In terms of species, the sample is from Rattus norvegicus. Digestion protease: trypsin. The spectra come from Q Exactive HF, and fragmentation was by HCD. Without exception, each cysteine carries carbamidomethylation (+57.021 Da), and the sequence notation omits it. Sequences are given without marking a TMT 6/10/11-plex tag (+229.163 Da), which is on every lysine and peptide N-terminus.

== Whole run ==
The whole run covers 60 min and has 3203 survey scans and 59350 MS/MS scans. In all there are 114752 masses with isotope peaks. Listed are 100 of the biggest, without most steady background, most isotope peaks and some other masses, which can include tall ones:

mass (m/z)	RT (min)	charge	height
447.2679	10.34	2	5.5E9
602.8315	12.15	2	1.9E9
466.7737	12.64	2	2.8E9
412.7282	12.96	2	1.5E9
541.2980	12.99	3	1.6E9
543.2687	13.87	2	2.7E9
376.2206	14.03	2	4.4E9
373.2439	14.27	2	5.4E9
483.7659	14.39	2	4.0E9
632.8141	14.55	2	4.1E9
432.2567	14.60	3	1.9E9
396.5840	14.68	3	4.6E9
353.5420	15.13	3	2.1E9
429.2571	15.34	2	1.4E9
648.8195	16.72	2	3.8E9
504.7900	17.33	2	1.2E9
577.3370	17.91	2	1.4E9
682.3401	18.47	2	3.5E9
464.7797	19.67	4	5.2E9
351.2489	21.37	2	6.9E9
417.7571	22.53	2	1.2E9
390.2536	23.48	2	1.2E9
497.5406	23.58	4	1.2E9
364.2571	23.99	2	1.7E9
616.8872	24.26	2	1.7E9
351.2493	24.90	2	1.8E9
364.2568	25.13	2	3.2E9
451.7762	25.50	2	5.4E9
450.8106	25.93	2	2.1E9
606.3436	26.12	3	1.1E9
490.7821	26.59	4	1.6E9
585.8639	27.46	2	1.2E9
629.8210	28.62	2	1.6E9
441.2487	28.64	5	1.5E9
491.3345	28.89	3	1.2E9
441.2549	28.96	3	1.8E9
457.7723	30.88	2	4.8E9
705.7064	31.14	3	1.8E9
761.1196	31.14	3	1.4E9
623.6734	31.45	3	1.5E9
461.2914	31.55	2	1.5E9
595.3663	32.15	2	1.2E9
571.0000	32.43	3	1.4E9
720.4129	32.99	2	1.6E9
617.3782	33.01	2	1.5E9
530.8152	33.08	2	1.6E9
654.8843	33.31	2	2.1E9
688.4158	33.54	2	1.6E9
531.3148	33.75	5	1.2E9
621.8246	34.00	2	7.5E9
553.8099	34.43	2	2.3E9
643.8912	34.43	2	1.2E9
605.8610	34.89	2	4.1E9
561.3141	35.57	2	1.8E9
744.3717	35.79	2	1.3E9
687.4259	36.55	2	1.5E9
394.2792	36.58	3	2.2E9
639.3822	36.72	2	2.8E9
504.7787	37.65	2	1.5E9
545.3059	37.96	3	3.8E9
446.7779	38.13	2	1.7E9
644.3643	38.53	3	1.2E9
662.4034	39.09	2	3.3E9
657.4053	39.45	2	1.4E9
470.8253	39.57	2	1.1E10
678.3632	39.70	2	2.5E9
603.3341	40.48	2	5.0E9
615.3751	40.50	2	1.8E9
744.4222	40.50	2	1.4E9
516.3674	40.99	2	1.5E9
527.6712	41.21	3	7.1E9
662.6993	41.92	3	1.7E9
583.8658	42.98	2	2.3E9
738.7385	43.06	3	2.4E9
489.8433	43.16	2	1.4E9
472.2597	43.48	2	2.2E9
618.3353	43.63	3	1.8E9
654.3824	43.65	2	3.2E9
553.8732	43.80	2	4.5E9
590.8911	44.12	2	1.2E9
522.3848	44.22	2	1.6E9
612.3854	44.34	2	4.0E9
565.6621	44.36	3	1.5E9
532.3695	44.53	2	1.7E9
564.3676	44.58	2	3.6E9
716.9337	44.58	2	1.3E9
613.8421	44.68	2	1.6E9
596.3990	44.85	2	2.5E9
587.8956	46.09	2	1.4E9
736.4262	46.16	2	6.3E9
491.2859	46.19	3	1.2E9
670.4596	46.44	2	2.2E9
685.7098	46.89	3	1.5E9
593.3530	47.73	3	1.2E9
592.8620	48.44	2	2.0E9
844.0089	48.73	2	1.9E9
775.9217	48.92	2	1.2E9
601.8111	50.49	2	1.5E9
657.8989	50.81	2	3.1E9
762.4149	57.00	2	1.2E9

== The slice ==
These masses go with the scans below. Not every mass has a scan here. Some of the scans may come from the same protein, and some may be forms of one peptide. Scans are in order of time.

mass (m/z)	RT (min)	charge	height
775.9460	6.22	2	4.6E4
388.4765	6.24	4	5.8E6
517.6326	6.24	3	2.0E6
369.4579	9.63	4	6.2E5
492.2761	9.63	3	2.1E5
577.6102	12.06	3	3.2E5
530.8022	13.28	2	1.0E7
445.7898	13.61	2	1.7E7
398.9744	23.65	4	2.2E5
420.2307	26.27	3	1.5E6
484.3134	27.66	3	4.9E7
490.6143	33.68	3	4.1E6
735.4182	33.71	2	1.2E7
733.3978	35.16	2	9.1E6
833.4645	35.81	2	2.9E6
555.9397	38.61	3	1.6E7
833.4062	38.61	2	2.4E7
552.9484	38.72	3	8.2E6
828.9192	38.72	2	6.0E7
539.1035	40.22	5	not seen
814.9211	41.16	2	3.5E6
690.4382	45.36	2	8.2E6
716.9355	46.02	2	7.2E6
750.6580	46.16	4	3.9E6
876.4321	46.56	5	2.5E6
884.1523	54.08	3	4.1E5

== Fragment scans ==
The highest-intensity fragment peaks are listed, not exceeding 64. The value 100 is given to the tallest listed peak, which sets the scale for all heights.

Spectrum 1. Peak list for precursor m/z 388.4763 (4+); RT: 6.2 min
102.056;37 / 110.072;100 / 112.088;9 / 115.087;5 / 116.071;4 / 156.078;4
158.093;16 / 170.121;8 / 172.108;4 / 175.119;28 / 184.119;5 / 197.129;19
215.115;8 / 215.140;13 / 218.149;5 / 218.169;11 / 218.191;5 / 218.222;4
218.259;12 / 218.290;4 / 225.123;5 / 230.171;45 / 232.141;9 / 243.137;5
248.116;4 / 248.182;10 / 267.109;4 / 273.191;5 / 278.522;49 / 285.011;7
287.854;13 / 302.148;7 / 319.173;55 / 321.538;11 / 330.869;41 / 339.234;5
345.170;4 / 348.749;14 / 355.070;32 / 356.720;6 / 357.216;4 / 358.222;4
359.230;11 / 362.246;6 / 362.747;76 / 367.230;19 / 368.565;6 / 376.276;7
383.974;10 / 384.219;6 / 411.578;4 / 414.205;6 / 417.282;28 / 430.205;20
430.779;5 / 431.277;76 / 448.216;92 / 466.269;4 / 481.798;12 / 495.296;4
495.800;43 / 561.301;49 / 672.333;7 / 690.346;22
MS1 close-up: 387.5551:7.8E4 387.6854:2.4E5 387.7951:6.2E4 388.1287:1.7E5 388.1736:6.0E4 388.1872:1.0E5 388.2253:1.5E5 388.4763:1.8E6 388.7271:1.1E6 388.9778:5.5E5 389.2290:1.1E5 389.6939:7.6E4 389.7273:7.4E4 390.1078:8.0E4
Assignments: 175.119 is y1 +R | 232.141 is y2 +G | 319.173 is y3 +S | 448.216 is y4 +E | 561.301 is y5 +I | 690.346 is y6 +E | 414.205 is y7^2 +H | 367.230 is b1 +H | 184.119 is b1^2 | 362.747 is b2^2 +K | 431.277 is b3^2 +H | 287.854 is b3^3 | 495.800 is b4^2 +E | 330.869 is b4^3 | 368.565 is b5^3 +I | 411.578 is b6^3 +E | 158.093 is y1-NH3 | 215.115 is y2-NH3 | 302.148 is y3-NH3 | 430.205 is y4-H2O | 672.333 is y6-H2O | 339.234 is a1 | 383.974 is parent-H2O^4 | 384.219 is parent-NH3^4 | 215.140 is internal EI-CO | 225.123 is internal EI-H2O | 243.137 is internal EI | 267.109 is internal HE | 102.056 is imm. E | 110.072 is imm. H | 112.088 is imm. R-NH3 | 230.171 is intact tag
Putative IDs:
  HKHEIESGR 99%
From: GTP-binding protein 1 (Gtpbp1, D2XV59)

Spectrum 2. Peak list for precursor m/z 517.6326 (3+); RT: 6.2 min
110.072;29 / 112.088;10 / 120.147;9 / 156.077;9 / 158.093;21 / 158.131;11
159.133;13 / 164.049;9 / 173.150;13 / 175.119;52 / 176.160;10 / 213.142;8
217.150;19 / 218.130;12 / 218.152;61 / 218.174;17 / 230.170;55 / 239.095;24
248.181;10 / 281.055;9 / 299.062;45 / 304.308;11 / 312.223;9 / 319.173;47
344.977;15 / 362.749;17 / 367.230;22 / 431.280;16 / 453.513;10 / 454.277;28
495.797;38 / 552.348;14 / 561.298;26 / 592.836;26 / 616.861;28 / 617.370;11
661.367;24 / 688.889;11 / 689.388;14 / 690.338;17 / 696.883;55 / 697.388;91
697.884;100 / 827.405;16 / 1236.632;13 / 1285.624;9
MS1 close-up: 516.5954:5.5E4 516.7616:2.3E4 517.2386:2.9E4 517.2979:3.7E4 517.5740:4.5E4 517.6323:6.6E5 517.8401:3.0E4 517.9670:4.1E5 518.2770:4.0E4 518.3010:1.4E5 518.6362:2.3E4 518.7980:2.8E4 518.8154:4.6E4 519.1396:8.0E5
The same neutral mass as scan 1, at another charge and at about the same time. The peaks in common include scan 1's b1, b2^2, b3^2, b4^2, y1, y3, y5 and y6.
Assignments: 175.119 is y1 +R | 319.173 is y3 +SG | 561.298 is y5 +IE | 690.338 is y6 +E | 827.405 is y7 +H | 592.836 is y8^2 +K | 367.230 is b1 +H | 362.749 is b2^2 +K | 431.280 is b3^2 +H | 495.797 is b4^2 +E | 552.348 is b5^2 +I | 616.861 is b6^2 +E | 688.889 is b8^2 +SG | 158.093 is y1-NH3 | 110.072 is imm. H | 112.088 is imm. R-NH3 | 230.170 is intact tag | 689.388 is b8^2 13C
Putative IDs:
  HKHEIESGR 99%
From: GTP-binding protein 1 (Gtpbp1, D2XV59)

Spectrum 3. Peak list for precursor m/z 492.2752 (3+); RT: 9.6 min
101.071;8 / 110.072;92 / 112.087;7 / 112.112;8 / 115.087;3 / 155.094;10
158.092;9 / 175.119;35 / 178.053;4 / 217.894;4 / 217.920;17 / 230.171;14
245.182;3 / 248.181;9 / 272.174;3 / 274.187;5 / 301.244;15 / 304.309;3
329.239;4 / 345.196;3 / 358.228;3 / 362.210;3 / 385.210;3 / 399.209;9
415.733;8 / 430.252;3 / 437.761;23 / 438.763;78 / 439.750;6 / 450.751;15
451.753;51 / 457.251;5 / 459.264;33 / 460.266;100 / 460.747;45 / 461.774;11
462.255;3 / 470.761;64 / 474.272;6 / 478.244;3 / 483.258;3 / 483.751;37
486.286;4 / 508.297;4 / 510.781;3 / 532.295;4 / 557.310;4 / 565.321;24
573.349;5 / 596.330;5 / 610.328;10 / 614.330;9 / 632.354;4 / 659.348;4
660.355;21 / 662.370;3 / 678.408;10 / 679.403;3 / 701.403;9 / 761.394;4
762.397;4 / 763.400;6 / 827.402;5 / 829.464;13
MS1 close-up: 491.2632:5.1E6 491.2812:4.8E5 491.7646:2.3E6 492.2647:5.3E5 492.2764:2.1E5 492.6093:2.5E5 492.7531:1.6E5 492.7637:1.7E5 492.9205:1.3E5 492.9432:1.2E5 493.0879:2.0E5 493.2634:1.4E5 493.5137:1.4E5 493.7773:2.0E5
Assignments: 175.119 is y1 +R | 508.297 is y4 +PVH | 565.321 is y5 +G | 678.408 is y6 +L | 532.295 is b3 +NST | 660.355 is b4 +Q | 399.209 is b5^2 +H | 158.092 is y1-NH3 | 632.354 is a4 | 101.071 is imm. Q | 110.072 is imm. H | 112.087 is imm. R-NH3 | 230.171 is intact tag
Putative IDs:
  NSTQHLGPVHR 98%
From: NCK associated protein 1 like (Nckap1l, A0ABK0L3V1)

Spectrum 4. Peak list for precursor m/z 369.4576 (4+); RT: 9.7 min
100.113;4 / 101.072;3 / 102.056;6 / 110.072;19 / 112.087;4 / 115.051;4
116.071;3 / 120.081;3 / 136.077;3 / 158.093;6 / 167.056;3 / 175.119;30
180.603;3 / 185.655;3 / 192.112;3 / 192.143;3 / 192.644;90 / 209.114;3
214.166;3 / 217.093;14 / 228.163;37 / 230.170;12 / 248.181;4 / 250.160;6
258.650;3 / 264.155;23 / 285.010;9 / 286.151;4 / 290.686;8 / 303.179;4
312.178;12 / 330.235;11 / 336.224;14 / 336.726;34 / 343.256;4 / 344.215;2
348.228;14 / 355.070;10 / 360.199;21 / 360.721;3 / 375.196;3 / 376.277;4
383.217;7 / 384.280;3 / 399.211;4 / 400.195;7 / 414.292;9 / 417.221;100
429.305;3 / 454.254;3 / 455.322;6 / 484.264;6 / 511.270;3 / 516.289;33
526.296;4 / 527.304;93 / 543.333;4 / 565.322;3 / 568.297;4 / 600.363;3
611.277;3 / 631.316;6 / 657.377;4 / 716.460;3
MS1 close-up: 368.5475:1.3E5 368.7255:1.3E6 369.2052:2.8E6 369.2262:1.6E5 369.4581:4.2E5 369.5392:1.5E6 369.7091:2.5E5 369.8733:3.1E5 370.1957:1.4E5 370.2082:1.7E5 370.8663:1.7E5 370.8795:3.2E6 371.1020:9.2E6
Same neutral mass as scan 3, at another charge and at about the same time. Recurring here: scan 3's b5^2, y1 and y5.
Assignments: 175.119 is y1 +R | 312.178 is y2 +H | 565.322 is y5 +GPV | 344.215 is b1 +N | 399.211 is b5^2 | 484.264 is b7^2 +LG | 158.093 is y1-NH3 | 101.072 is imm. Q | 110.072 is imm. H | 112.087 is imm. R-NH3 | 230.170 is intact tag
Putative IDs:
  NSTQHLGPVHR 90%
From: NCK associated protein 1 like (Nckap1l, A0ABK0L3V1)

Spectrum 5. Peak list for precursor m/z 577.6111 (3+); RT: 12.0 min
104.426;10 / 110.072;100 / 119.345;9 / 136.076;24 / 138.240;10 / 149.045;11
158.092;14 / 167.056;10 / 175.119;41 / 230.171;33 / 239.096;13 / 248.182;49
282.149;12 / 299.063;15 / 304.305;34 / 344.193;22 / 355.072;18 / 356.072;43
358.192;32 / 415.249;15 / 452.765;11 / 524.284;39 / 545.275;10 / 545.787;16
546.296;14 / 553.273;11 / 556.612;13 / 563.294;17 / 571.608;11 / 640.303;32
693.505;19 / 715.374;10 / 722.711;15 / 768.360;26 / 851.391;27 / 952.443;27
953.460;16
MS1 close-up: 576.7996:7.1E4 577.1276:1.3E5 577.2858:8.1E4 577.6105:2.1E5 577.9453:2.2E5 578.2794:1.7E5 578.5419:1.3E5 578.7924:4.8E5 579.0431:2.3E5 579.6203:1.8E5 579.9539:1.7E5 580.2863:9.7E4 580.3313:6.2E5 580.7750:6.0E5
Assignments: 175.119 is y1 +R | 553.273 is y5 | 640.303 is y6 +S | 768.360 is y7 +Q | 415.249 is b2 +GQ | 715.374 is b4 +YH | 358.192 is b4^2 | 158.092 is y1-NH3 | 952.443 is y9-CH4SO | 571.608 is parent-H2O^3 | 110.072 is imm. H | 136.076 is imm. Y | 230.171 is intact tag
Putative IDs:
  GQYHTM[+15.9949]QSGFSSR 80%
From: Plakophilin-3 (Pkp3, D3ZJ50), if the peptide is right

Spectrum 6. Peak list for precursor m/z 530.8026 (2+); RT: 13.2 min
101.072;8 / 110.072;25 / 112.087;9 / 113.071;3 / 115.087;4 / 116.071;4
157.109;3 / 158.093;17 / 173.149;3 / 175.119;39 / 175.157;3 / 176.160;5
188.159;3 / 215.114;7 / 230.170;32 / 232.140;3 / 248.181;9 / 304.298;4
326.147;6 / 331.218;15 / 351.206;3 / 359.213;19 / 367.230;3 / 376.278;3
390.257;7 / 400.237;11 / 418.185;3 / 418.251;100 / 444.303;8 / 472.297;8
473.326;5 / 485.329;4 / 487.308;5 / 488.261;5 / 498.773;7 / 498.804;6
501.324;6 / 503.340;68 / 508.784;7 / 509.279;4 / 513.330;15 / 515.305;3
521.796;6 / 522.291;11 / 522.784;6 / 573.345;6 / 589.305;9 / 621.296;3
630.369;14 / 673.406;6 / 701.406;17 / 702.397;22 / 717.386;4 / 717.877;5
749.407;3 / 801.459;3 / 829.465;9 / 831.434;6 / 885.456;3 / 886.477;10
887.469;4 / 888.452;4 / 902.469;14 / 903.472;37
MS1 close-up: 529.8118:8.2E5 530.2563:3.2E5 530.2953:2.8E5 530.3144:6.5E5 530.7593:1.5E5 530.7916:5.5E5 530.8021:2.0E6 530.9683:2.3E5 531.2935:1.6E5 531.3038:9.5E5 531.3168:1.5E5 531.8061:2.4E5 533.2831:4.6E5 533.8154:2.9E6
Assignments: 175.119 is y1 +R | 232.140 is y2 +G | 488.261 is y5 +GAQ | 589.305 is y6 +T | 702.397 is y7 +L | 359.213 is b1 +E | 472.297 is b2 +L | 573.345 is b3 +T | 630.369 is b4 +G | 701.406 is b5 +A | 829.465 is b6 +Q | 886.477 is b7 +G | 157.109 is y1-H2O | 158.093 is y1-NH3 | 215.114 is y2-NH3 | 331.218 is a1 | 444.303 is a2 | 673.406 is a5 | 521.796 is parent-H2O^2 | 522.291 is parent-NH3^2 | 101.072 is imm. Q | 112.087 is imm. R-NH3 | 230.170 is intact tag
Putative IDs:
  ELTGAQGR 99%
From: Enoyl-CoA hydratase domain-containing protein 3, mitochondrial (Echdc3, Q3MIE0)

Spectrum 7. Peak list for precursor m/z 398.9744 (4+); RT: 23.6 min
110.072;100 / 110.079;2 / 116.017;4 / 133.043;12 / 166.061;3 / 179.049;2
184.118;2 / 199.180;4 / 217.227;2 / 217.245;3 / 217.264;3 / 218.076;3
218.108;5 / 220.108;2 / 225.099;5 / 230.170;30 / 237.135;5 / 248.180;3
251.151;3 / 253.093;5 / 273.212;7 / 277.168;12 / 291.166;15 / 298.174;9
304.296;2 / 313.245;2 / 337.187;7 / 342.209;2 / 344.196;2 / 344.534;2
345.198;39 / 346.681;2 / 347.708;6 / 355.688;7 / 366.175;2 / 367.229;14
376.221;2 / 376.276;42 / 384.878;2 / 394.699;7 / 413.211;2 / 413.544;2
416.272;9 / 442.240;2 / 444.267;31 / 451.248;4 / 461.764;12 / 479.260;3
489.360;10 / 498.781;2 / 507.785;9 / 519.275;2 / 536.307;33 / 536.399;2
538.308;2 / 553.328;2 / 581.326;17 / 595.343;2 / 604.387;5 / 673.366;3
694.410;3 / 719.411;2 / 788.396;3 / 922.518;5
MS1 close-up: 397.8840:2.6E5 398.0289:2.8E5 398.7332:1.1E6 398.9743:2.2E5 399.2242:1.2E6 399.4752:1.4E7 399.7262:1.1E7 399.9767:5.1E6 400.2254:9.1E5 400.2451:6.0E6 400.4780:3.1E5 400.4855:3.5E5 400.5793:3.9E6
Assignments: none made
Putative IDs: no peptide assigned

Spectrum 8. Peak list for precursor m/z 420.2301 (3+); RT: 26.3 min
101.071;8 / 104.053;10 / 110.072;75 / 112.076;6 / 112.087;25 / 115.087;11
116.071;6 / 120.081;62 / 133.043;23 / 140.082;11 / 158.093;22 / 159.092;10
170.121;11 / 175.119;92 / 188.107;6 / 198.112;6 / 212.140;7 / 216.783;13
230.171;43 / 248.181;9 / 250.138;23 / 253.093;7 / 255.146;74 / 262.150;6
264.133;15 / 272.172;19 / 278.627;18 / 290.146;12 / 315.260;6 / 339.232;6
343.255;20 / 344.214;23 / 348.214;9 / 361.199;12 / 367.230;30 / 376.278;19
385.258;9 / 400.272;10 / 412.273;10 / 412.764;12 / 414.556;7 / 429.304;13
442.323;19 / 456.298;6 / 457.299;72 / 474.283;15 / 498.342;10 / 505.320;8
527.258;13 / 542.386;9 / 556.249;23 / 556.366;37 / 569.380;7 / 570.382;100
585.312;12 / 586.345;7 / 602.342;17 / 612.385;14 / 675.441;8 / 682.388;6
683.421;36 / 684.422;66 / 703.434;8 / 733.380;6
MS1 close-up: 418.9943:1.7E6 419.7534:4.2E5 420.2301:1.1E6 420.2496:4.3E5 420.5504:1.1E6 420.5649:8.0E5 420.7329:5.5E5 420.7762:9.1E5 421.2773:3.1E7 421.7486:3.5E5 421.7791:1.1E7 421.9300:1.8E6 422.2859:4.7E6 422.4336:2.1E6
Assignments: 175.119 is y1 +R | 290.146 is y2 +D | 556.249 is y4 +HE | 278.627 is y4^2 | 343.255 is b1 +L | 442.323 is b2 +V | 556.366 is b3 +N | 703.434 is b4 +F | 158.093 is y1-NH3 | 315.260 is a1 | 675.441 is a4 | 414.556 is parent-NH3^3 | 110.072 is imm. H | 112.087 is imm. R-NH3 | 120.081 is imm. F | 230.171 is intact tag
Putative IDs:
  LVNFHEDR 99%
From: A-kinase anchor protein 6 (Akap6, Q9WVC7)

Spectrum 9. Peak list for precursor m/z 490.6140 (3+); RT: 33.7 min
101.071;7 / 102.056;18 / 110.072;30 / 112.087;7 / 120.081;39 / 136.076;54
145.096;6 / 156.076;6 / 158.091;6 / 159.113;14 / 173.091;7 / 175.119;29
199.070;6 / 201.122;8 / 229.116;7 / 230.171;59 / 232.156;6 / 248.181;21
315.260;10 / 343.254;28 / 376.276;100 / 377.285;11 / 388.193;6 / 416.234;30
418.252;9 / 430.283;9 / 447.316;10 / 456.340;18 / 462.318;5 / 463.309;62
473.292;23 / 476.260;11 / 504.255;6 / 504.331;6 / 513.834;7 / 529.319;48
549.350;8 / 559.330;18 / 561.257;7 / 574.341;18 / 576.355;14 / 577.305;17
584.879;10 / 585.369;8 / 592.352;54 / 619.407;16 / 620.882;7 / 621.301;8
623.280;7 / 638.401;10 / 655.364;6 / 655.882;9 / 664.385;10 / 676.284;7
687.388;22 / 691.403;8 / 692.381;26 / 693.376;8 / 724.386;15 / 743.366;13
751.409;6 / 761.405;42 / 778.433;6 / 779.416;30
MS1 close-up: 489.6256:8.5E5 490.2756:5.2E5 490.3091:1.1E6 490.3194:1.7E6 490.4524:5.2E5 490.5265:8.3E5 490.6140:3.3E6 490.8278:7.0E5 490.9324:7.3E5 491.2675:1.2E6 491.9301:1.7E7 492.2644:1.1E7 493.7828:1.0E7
Assignments: 376.276 is y1 +K | 463.309 is y2 +S | 232.156 is y2^2 | 592.352 is y3 +E | 416.234 is b2 +AD | 529.319 is b3 +L | 692.381 is b4 +Y | 779.416 is b5 +S | 574.341 is y3-H2O | 761.405 is b5-H2O | 664.385 is a4 | 201.122 is internal DL-CO | 229.116 is internal DL | 102.056 is imm. E | 136.076 is imm. Y | 230.171 is intact tag
Putative IDs:
  ADLYSVESK 99%
From: Omega-amidase NIT2 (Nit2, Q497B0)

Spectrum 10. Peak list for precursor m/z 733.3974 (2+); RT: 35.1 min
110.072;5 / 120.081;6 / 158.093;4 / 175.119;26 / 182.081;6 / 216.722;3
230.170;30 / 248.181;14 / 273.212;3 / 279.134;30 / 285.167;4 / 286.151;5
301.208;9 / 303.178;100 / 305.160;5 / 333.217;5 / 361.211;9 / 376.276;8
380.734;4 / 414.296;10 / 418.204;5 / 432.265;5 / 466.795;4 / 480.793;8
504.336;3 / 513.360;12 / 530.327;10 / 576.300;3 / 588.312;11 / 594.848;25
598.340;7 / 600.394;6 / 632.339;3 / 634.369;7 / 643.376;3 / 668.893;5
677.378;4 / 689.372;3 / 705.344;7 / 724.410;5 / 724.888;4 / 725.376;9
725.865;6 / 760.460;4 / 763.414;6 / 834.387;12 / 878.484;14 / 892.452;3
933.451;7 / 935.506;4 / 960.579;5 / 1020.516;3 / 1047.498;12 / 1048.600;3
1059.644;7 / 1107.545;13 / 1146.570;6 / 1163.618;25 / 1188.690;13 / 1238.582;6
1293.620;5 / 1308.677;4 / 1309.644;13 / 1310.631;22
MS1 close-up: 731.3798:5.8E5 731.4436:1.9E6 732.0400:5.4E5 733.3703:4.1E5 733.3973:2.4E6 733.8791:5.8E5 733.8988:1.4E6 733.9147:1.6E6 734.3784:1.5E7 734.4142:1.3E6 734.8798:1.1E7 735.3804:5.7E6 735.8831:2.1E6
Assignments: 175.119 is y1 +R | 303.178 is y2 +Q | 418.204 is y3 +N[+0.9840] | 588.312 is y5 +GL | 301.208 is b1 +A | 414.296 is b2 +L | 513.360 is b3 +V | 600.394 is b4 +S | 878.484 is b6 +YD | 935.506 is b7 +G | 1163.618 is b9 +LN[+0.9840] | 158.093 is y1-NH3 | 285.167 is y2-H2O | 286.151 is y2-NH3 | 273.212 is a1 | 724.888 is parent-NH3^2 | 230.170 is intact tag
Putative IDs:
  ALVSYDGLN[+0.9840]QR 99%
From: Mammalian ependymin-related protein 1 (Epdr1, Q5XII0)

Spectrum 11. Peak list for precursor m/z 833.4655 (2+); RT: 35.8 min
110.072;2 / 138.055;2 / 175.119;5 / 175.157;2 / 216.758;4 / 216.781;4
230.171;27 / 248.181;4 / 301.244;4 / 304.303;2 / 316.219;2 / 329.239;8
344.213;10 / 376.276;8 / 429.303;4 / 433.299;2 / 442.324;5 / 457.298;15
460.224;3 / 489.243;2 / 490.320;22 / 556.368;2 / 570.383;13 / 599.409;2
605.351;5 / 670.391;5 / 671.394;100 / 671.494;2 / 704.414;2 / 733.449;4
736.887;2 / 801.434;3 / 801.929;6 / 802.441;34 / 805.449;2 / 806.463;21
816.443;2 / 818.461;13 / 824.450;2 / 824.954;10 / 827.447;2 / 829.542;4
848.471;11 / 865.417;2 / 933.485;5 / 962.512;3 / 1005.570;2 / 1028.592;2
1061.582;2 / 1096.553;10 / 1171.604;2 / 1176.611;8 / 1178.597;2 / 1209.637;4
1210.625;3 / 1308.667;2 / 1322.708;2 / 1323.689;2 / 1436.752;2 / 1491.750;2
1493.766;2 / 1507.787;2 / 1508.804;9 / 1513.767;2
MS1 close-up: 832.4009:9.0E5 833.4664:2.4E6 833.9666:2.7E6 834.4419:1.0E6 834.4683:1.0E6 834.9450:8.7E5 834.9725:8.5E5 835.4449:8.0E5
Assignments: 376.276 is y1 +K | 490.320 is y2 +N | 605.351 is y3 +D | 704.414 is y4 +V | 818.461 is y5 +N | 933.485 is y6 +D | 1096.553 is y7 +Y | 1209.637 is y8 +I | 1322.708 is y9 +L | 344.213 is b1 +N | 457.298 is b2 +L | 570.383 is b3 +I | 733.449 is b4 +Y | 848.471 is b5 +D | 962.512 is b6 +N | 1061.582 is b7 +V | 1176.611 is b8 +D | 801.434 is y5-NH3 | 316.219 is a1 | 429.303 is a2 | 824.450 is parent-H2O^2 | 824.954 is parent-NH3^2 | 230.171 is intact tag
Putative IDs:
  NLIYDNVDNK 99%
From: Plakophilin-3 (Pkp3, D3ZJ50)

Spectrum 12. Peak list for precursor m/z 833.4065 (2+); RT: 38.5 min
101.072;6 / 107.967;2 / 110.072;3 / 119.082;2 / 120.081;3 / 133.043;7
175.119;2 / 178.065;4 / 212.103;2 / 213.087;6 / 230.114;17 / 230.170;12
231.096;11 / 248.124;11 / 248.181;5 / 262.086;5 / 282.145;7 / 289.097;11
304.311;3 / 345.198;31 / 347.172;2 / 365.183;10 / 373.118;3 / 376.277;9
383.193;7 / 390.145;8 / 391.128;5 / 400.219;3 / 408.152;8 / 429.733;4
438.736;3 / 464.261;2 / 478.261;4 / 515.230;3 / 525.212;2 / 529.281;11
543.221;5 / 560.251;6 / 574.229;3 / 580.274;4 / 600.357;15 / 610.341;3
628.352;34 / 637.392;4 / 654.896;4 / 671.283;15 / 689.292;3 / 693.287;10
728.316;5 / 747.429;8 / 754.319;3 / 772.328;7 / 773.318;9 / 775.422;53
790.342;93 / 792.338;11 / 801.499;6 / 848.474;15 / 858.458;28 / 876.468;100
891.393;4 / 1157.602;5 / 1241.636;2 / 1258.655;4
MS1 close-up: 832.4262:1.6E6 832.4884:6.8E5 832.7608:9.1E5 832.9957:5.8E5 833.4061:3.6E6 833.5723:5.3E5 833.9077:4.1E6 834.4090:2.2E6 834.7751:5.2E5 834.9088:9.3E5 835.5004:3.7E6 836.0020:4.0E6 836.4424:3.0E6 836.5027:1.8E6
Assignments: 248.124 is y2 +QT | 408.152 is y3 +C | 693.287 is y6 +PST | 790.342 is y7 +P | 891.393 is y8 +T | 345.198 is b1 +D | 529.281 is b3 +PS | 628.352 is b4 +V | 775.422 is b5 +F | 876.468 is b6 +T | 1157.602 is b9 +PPS | 1258.655 is b10 +T | 230.114 is y2-H2O | 231.096 is y2-NH3 | 390.145 is y3-H2O | 391.128 is y3-NH3 | 772.328 is y7-H2O | 773.318 is y7-NH3 | 610.341 is b4-H2O | 858.458 is b6-H2O | 600.357 is a4 | 747.429 is a5 | 848.474 is a6 | 262.086 is internal TC | 282.145 is internal PPS | 289.097 is internal CQ | 383.193 is internal TPPS | 543.221 is internal PPSTC | 574.229 is internal PSTCQ | 671.283 is internal PPSTCQ | 101.072 is imm. Q | 120.081 is imm. F | 133.043 is imm. C(cam) | 230.170 is intact tag
Putative IDs:
  DPSVFTPPSTCQT 99%
From: Mammalian ependymin-related protein 1 (Epdr1, Q5XII0)

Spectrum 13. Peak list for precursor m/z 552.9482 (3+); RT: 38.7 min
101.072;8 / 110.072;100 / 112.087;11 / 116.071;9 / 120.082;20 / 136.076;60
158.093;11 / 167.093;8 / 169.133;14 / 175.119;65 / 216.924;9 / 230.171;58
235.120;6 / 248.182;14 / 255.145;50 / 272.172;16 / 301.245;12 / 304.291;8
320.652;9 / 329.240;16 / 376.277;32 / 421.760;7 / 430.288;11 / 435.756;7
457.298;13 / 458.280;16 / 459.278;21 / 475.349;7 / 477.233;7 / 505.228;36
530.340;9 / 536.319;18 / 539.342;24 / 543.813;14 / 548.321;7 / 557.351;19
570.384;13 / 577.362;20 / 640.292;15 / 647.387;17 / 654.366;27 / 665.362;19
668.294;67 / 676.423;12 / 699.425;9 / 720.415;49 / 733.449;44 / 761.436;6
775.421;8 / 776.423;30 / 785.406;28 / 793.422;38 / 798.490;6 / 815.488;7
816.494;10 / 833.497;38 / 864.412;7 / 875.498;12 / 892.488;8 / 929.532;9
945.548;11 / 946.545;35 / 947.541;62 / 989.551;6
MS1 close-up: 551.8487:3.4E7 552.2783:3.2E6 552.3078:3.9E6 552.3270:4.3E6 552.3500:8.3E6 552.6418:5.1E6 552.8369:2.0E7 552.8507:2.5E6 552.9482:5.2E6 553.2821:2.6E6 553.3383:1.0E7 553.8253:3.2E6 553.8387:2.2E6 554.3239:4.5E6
Assignments: 175.119 is y1 +R | 536.319 is y4 +TFI | 665.362 is y5 +E | 793.422 is y6 +Q | 892.488 is y7 +V | 989.551 is y8 +P | 505.228 is b2 +DC | 668.294 is b3 +Y | 864.412 is b5 +PV | 158.093 is y1-NH3 | 477.233 is a2 | 640.292 is a3 | 101.072 is imm. Q | 112.087 is imm. R-NH3 | 120.082 is imm. F | 136.076 is imm. Y | 230.171 is intact tag
Putative IDs:
  DCYPVQETFIR 99%
From: Mammalian ependymin-related protein 1 (Epdr1, Q5XII0)
Probably co-isolated: SLFVGHMDYK/3 at m/z 552.31, with 376.277 is y1 | 430.288 is b2 | 539.342 is y2 | 654.366 is y3 | 676.423 is b4 | 733.449 is b5 | 785.406 is y4

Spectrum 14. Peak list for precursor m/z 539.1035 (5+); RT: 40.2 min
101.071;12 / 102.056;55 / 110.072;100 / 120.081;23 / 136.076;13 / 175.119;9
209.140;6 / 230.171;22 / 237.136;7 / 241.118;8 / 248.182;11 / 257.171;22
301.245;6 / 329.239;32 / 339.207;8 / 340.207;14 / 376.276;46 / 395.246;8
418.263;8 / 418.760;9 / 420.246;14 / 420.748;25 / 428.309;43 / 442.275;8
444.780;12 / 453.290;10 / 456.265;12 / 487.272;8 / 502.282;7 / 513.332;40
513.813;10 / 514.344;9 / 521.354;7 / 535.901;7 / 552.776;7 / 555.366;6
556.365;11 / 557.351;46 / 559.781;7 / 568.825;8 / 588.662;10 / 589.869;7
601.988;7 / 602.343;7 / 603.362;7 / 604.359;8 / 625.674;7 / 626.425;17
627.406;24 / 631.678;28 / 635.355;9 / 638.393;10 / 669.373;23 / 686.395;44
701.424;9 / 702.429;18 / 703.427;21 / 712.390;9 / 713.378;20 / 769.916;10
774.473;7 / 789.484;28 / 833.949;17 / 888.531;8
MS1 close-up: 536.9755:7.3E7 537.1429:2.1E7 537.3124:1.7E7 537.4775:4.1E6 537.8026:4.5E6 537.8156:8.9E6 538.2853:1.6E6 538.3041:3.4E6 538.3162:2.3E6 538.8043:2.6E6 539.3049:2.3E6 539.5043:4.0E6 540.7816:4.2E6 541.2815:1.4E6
Assignments: 376.276 is y1 +K | 513.332 is y2 +H | 257.171 is y2^2 | 626.425 is y3 +L | 789.484 is y4 +Y | 395.246 is y4^2 | 444.780 is y5^2 +V | 588.662 is y12^3 | 631.678 is y13^3 +E | 669.373 is y14^3 +L | 712.390 is y15^3 +E | 329.239 is b1 +V | 428.309 is b2 +V | 557.351 is b3 +E | 686.395 is b4 +E | 713.378 is b10^2 | 769.916 is b11^2 +L | 833.949 is b12^2 +Q | 601.988 is b13^3 +H | 568.825 is y7-NH3^2 | 301.245 is a1 | 209.140 is internal HV-CO | 237.136 is internal HV | 101.071 is imm. Q | 102.056 is imm. E | 110.072 is imm. H | 136.076 is imm. Y | 230.171 is intact tag
Putative IDs:
  VVEELEDRPELQHVYLHK 99%
From: Vacuolar protein sorting-associated protein 41 homolog (Vps41, A0A8I5ZWM9)

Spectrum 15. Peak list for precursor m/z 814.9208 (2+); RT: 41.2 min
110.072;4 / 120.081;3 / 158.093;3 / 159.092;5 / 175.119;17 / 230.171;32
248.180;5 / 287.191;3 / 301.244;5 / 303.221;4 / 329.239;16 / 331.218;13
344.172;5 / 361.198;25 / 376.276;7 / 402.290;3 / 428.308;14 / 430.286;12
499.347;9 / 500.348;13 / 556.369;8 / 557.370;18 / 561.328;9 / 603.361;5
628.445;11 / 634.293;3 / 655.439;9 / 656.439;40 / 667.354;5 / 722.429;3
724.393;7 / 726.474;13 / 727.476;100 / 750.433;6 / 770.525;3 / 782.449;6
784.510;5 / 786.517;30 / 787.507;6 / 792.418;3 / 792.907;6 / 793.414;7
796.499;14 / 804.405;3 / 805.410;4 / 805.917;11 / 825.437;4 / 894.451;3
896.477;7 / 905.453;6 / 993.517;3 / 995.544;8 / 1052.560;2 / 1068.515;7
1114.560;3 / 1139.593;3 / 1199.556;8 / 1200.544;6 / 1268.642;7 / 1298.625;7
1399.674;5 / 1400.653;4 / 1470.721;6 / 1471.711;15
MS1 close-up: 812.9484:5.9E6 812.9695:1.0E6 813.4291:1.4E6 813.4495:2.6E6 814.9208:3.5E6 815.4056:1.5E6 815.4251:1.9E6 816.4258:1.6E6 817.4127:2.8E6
Assignments: 175.119 is y1 +R | 361.198 is y2 +W | 634.293 is y5 +GSE | 804.405 is y7 +AV | 905.453 is y8 +T | 1068.515 is y9 +Y | 1199.556 is y10 +M | 1298.625 is y11 +V | 331.218 is b1 +T | 430.286 is b2 +V | 561.328 is b3 +M | 724.393 is b4 +Y | 825.437 is b5 +T | 896.477 is b6 +A | 995.544 is b7 +V | 1052.560 is b8 +G | 1139.593 is b9 +S | 1268.642 is b10 +E | 158.093 is y1-NH3 | 344.172 is y2-NH3 | 303.221 is a1 | 402.290 is a2 | 805.917 is parent-H2O^2 | 159.092 is imm. W | 230.171 is intact tag
Putative IDs:
  TVMYTAVGSEWR 99%
From: Mitochondrial chaperone BCS1 (Bcs1l, A6JVV4)

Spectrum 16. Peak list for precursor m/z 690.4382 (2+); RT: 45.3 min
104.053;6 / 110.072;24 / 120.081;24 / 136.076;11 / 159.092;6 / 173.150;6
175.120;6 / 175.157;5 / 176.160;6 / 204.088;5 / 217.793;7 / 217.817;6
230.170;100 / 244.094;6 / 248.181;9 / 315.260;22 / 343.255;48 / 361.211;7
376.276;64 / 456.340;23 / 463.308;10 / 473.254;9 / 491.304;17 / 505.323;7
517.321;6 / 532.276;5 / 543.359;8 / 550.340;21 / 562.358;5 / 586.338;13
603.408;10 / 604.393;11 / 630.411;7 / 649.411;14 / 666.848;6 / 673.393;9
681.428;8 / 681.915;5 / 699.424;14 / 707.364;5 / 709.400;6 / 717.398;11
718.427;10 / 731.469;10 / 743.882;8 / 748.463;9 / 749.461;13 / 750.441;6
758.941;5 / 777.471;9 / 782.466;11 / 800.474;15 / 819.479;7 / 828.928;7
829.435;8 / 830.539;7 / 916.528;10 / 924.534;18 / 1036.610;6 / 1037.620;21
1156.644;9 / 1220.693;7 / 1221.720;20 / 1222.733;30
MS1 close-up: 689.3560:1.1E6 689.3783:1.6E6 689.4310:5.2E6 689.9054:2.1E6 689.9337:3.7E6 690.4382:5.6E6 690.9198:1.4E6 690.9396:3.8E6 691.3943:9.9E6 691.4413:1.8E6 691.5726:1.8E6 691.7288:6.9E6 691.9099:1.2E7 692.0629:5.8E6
Assignments: 376.276 is y1 +K | 463.308 is y2 +S | 550.340 is y3 +S | 649.411 is y4 +V | 777.471 is y5 +Q | 924.534 is y6 +F | 1037.620 is y7 +I | 343.255 is b1 +I | 456.340 is b2 +I | 603.408 is b3 +F | 731.469 is b4 +Q | 830.539 is b5 +V | 315.260 is a1 | 681.428 is parent-H2O^2 | 120.081 is imm. F | 230.170 is intact tag
Putative IDs:
  IIFQVSSK 99%
From: Mitochondrial coenzyme A transporter SLC25A42 (Slc25a42, P0C546)

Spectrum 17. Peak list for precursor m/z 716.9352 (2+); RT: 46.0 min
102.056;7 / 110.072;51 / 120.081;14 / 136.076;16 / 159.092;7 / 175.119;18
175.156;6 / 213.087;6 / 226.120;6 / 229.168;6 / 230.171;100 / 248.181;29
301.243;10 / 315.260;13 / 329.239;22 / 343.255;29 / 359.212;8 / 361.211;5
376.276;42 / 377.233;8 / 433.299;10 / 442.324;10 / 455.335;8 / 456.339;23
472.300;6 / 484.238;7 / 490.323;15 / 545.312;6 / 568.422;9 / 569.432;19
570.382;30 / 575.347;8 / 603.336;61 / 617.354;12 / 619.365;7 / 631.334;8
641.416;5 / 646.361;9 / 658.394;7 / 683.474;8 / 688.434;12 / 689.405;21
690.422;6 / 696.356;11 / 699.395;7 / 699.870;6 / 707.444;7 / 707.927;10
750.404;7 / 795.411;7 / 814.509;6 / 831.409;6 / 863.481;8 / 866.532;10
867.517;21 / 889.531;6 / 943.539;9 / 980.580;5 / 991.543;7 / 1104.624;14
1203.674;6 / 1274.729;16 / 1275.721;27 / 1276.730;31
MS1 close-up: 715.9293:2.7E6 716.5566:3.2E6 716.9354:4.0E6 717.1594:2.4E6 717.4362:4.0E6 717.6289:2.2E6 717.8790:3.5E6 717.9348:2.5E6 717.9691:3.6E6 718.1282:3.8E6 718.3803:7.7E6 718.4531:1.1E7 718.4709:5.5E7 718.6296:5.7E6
Assignments: 376.276 is y1 +K | 490.323 is y2 +N | 619.365 is y3 +E | 750.404 is y4 +M | 863.481 is y5 +L | 991.543 is y6 +Q | 1104.624 is y7 +L | 329.239 is b1 +V | 442.324 is b2 +L | 570.382 is b3 +Q | 683.474 is b4 +L | 814.509 is b5 +M | 943.539 is b6 +E | 301.243 is a1 | 707.927 is parent-H2O^2 | 102.056 is imm. E | 230.171 is intact tag
Putative IDs:
  VLQLMENK 99%
From: Slit guidance ligand 2 (Slit2, A0A8I6A6K5)

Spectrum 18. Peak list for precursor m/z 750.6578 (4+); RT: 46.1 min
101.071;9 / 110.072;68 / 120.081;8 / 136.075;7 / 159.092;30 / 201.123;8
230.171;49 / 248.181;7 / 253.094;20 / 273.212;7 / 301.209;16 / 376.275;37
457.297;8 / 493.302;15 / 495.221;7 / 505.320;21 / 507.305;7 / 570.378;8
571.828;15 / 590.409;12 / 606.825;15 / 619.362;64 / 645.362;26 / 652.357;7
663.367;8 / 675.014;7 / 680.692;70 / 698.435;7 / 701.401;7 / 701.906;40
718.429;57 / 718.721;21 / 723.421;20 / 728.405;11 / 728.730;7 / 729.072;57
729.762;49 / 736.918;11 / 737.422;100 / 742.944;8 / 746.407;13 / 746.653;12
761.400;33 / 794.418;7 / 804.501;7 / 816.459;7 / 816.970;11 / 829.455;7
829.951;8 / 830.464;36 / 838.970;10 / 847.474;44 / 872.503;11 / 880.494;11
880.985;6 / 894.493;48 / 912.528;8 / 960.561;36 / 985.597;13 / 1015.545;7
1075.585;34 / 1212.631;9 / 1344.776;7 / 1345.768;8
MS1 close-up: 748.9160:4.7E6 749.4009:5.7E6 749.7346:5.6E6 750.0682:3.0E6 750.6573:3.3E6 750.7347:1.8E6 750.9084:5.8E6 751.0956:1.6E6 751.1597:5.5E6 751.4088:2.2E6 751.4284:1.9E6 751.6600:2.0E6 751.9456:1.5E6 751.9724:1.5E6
Assignments: 376.275 is y1 +K | 505.320 is y2 +E | 619.362 is y3 +N | 718.429 is y4 +V | 847.474 is y5 +E | 960.561 is y6 +L | 1075.585 is y7 +D | 1212.631 is y8 +H | 606.825 is y8^2 | 301.209 is b1 +A | 507.305 is b5^2 | 571.828 is b6^2 +E | 645.362 is b7^2 +F | 701.906 is b8^2 +L | 737.422 is b9^2 +A | 830.464 is b10^2 +W | 894.493 is b11^2 +Q | 680.692 is b13^3 +HD | 761.400 is b15^3 +LE | 794.418 is b16^3 +V | 701.401 is y4-NH3 | 829.455 is y5-H2O | 273.212 is a1 | 746.407 is parent-NH3^4 | 253.094 is internal HD | 495.221 is internal HDLE | 101.071 is imm. Q | 110.072 is imm. H | 120.081 is imm. F | 159.092 is imm. W | 230.171 is intact tag | 746.653 is parent-NH3^4 13C
Putative IDs:
  APEKEEFLAWQHDLEVNEK 99%
From: 5'-AMP-activated protein kinase subunit beta-1 (Prkab1, P80386)

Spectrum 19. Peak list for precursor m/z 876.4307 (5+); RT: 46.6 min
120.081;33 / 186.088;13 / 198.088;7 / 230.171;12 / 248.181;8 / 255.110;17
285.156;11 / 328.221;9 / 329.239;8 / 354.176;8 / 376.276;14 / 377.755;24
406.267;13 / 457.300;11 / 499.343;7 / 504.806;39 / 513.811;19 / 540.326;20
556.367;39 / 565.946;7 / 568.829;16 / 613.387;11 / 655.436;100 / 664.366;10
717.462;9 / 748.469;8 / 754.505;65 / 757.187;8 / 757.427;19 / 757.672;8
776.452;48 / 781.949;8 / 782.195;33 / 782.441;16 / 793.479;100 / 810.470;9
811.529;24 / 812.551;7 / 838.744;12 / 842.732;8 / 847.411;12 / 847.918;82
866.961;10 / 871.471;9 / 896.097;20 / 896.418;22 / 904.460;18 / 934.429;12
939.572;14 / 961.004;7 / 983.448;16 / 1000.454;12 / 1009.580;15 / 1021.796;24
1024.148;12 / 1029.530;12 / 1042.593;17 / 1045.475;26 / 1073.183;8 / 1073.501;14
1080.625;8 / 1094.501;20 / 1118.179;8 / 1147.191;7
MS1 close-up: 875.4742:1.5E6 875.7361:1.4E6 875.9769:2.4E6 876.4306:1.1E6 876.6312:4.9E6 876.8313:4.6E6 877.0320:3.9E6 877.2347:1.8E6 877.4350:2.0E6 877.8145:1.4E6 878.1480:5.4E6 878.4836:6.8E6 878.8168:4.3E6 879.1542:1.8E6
Assignments: 376.276 is y1 +K | 664.366 is y3 +CQ | 568.829 is y5^2 +KD | 847.918 is y10^2 | 904.460 is y11^2 +L | 961.004 is y12^2 +L | 1029.530 is y13^2 +H | 838.744 is y17^3 | 896.097 is y19^3 +GD | 934.429 is y20^3 +D | 983.448 is y21^3 +F | 1021.796 is y22^3 +D | 1045.475 is y23^3 +A | 1094.501 is y24^3 +F | 1118.179 is y25^3 +A | 1147.191 is y26^3 +S | 457.300 is b2 +NL | 556.367 is b3 +V | 655.436 is b4 +V | 754.505 is b5 +V | 811.529 is b6 +G | 1009.580 is b8-NH3 | 1080.625 is b9-NH3 | 186.088 is internal GQ | 285.156 is internal VGQ | 120.081 is imm. F | 230.171 is intact tag
Putative IDs:
  NLVVVGQSAFADFDGDGHM[+15.9949]DHLLPGCEDKDCQK 99%
From: Integrin alpha FG-GAP repeat containing 1 (Itfg1, A6KDC8)

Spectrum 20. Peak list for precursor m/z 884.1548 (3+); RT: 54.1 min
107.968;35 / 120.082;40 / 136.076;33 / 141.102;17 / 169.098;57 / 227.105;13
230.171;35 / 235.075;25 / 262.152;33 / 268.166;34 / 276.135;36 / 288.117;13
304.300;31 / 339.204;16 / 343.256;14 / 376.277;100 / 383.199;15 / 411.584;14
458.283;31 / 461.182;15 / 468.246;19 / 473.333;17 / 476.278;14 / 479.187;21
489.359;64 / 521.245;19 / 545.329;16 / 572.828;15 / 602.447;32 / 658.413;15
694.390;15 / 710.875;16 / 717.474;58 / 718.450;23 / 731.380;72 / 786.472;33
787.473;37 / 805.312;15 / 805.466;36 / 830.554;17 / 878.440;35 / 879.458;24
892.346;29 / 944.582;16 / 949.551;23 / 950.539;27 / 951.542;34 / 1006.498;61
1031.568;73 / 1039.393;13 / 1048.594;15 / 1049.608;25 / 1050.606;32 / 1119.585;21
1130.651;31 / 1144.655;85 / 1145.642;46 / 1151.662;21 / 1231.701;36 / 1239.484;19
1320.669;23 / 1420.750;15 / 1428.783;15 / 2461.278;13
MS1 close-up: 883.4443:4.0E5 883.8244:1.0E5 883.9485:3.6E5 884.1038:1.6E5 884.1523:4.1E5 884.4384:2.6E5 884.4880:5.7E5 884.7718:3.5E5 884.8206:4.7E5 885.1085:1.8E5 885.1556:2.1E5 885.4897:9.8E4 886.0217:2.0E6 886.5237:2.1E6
Assignments: 376.277 is y1 +K | 489.359 is y2 +L | 602.447 is y3 +L | 717.474 is y4 +D | 830.554 is y5 +L | 944.582 is y6 +N | 1130.651 is y8 +GE | 1231.701 is y9 +T | 1145.642 is y18^2 | 521.245 is b2 +MC | 731.380 is b4 +PI | 878.440 is b5 +F | 1006.498 is b6 +Q | 1119.585 is b7 +I | 1320.669 is b9 +SN | 951.542 is y15-H2O^2 | 288.117 is internal TGE | 120.082 is imm. F | 230.171 is intact tag
Putative IDs:
  MCPIFQISNVTGENLDLLK 99%
From: GTP-binding protein 1 (Gtpbp1, D2XV59)

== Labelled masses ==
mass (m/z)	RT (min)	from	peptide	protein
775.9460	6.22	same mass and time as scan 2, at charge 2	HKHEIESGR	Gtpbp1
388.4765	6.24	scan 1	HKHEIESGR	Gtpbp1
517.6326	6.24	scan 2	HKHEIESGR	Gtpbp1
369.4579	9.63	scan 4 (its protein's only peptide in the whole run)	NSTQHLGPVHR	Nckap1l (rests on one peptide)
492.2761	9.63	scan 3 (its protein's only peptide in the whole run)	NSTQHLGPVHR	Nckap1l (rests on one peptide)
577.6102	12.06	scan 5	GQYHTM[+15.9949]QSGFSSR (uncertain)	Pkp3, if the peptide is right
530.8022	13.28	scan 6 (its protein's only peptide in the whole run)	ELTGAQGR	Echdc3 (rests on one peptide)
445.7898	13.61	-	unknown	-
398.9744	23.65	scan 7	unknown	-
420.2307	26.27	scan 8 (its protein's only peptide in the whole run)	LVNFHEDR	Akap6 (rests on one peptide)
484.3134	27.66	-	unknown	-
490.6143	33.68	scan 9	ADLYSVESK	Nit2
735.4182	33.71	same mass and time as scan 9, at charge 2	ADLYSVESK	Nit2
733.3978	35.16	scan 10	ALVSYDGLN[+0.9840]QR	Epdr1
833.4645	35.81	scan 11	NLIYDNVDNK	Pkp3
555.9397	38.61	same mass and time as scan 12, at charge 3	DPSVFTPPSTCQT	Epdr1
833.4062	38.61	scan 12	DPSVFTPPSTCQT	Epdr1
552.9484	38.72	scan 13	DCYPVQETFIR	Epdr1
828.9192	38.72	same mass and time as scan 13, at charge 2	DCYPVQETFIR	Epdr1
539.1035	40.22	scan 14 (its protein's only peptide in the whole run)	VVEELEDRPELQHVYLHK	Vps41 (rests on one peptide)
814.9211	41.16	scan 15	TVMYTAVGSEWR	Bcs1l
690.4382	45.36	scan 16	IIFQVSSK	Slc25a42
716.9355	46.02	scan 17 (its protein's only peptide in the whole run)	VLQLMENK	Slit2 (rests on one peptide)
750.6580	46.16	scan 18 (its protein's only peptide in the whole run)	APEKEEFLAWQHDLEVNEK	Prkab1 (rests on one peptide)
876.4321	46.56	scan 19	NLVVVGQSAFADFDGDGHM[+15.9949]DHLLPGCEDKDCQK	Itfg1
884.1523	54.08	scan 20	MCPIFQISNVTGENLDLLK	Gtpbp1

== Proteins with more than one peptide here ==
- Scans 1, 2 and 20: 2 peptides of GTP-binding protein 1 (Gtpbp1, D2XV59). These scans cover residues 199-207 and 359-377 of its 669 residues.
- Scans 10, 12 and 13: 3 peptides of Mammalian ependymin-related protein 1 (Epdr1, Q5XII0). These scans cover residues 65-75, 171-181 and 200-212 of its 224 residues.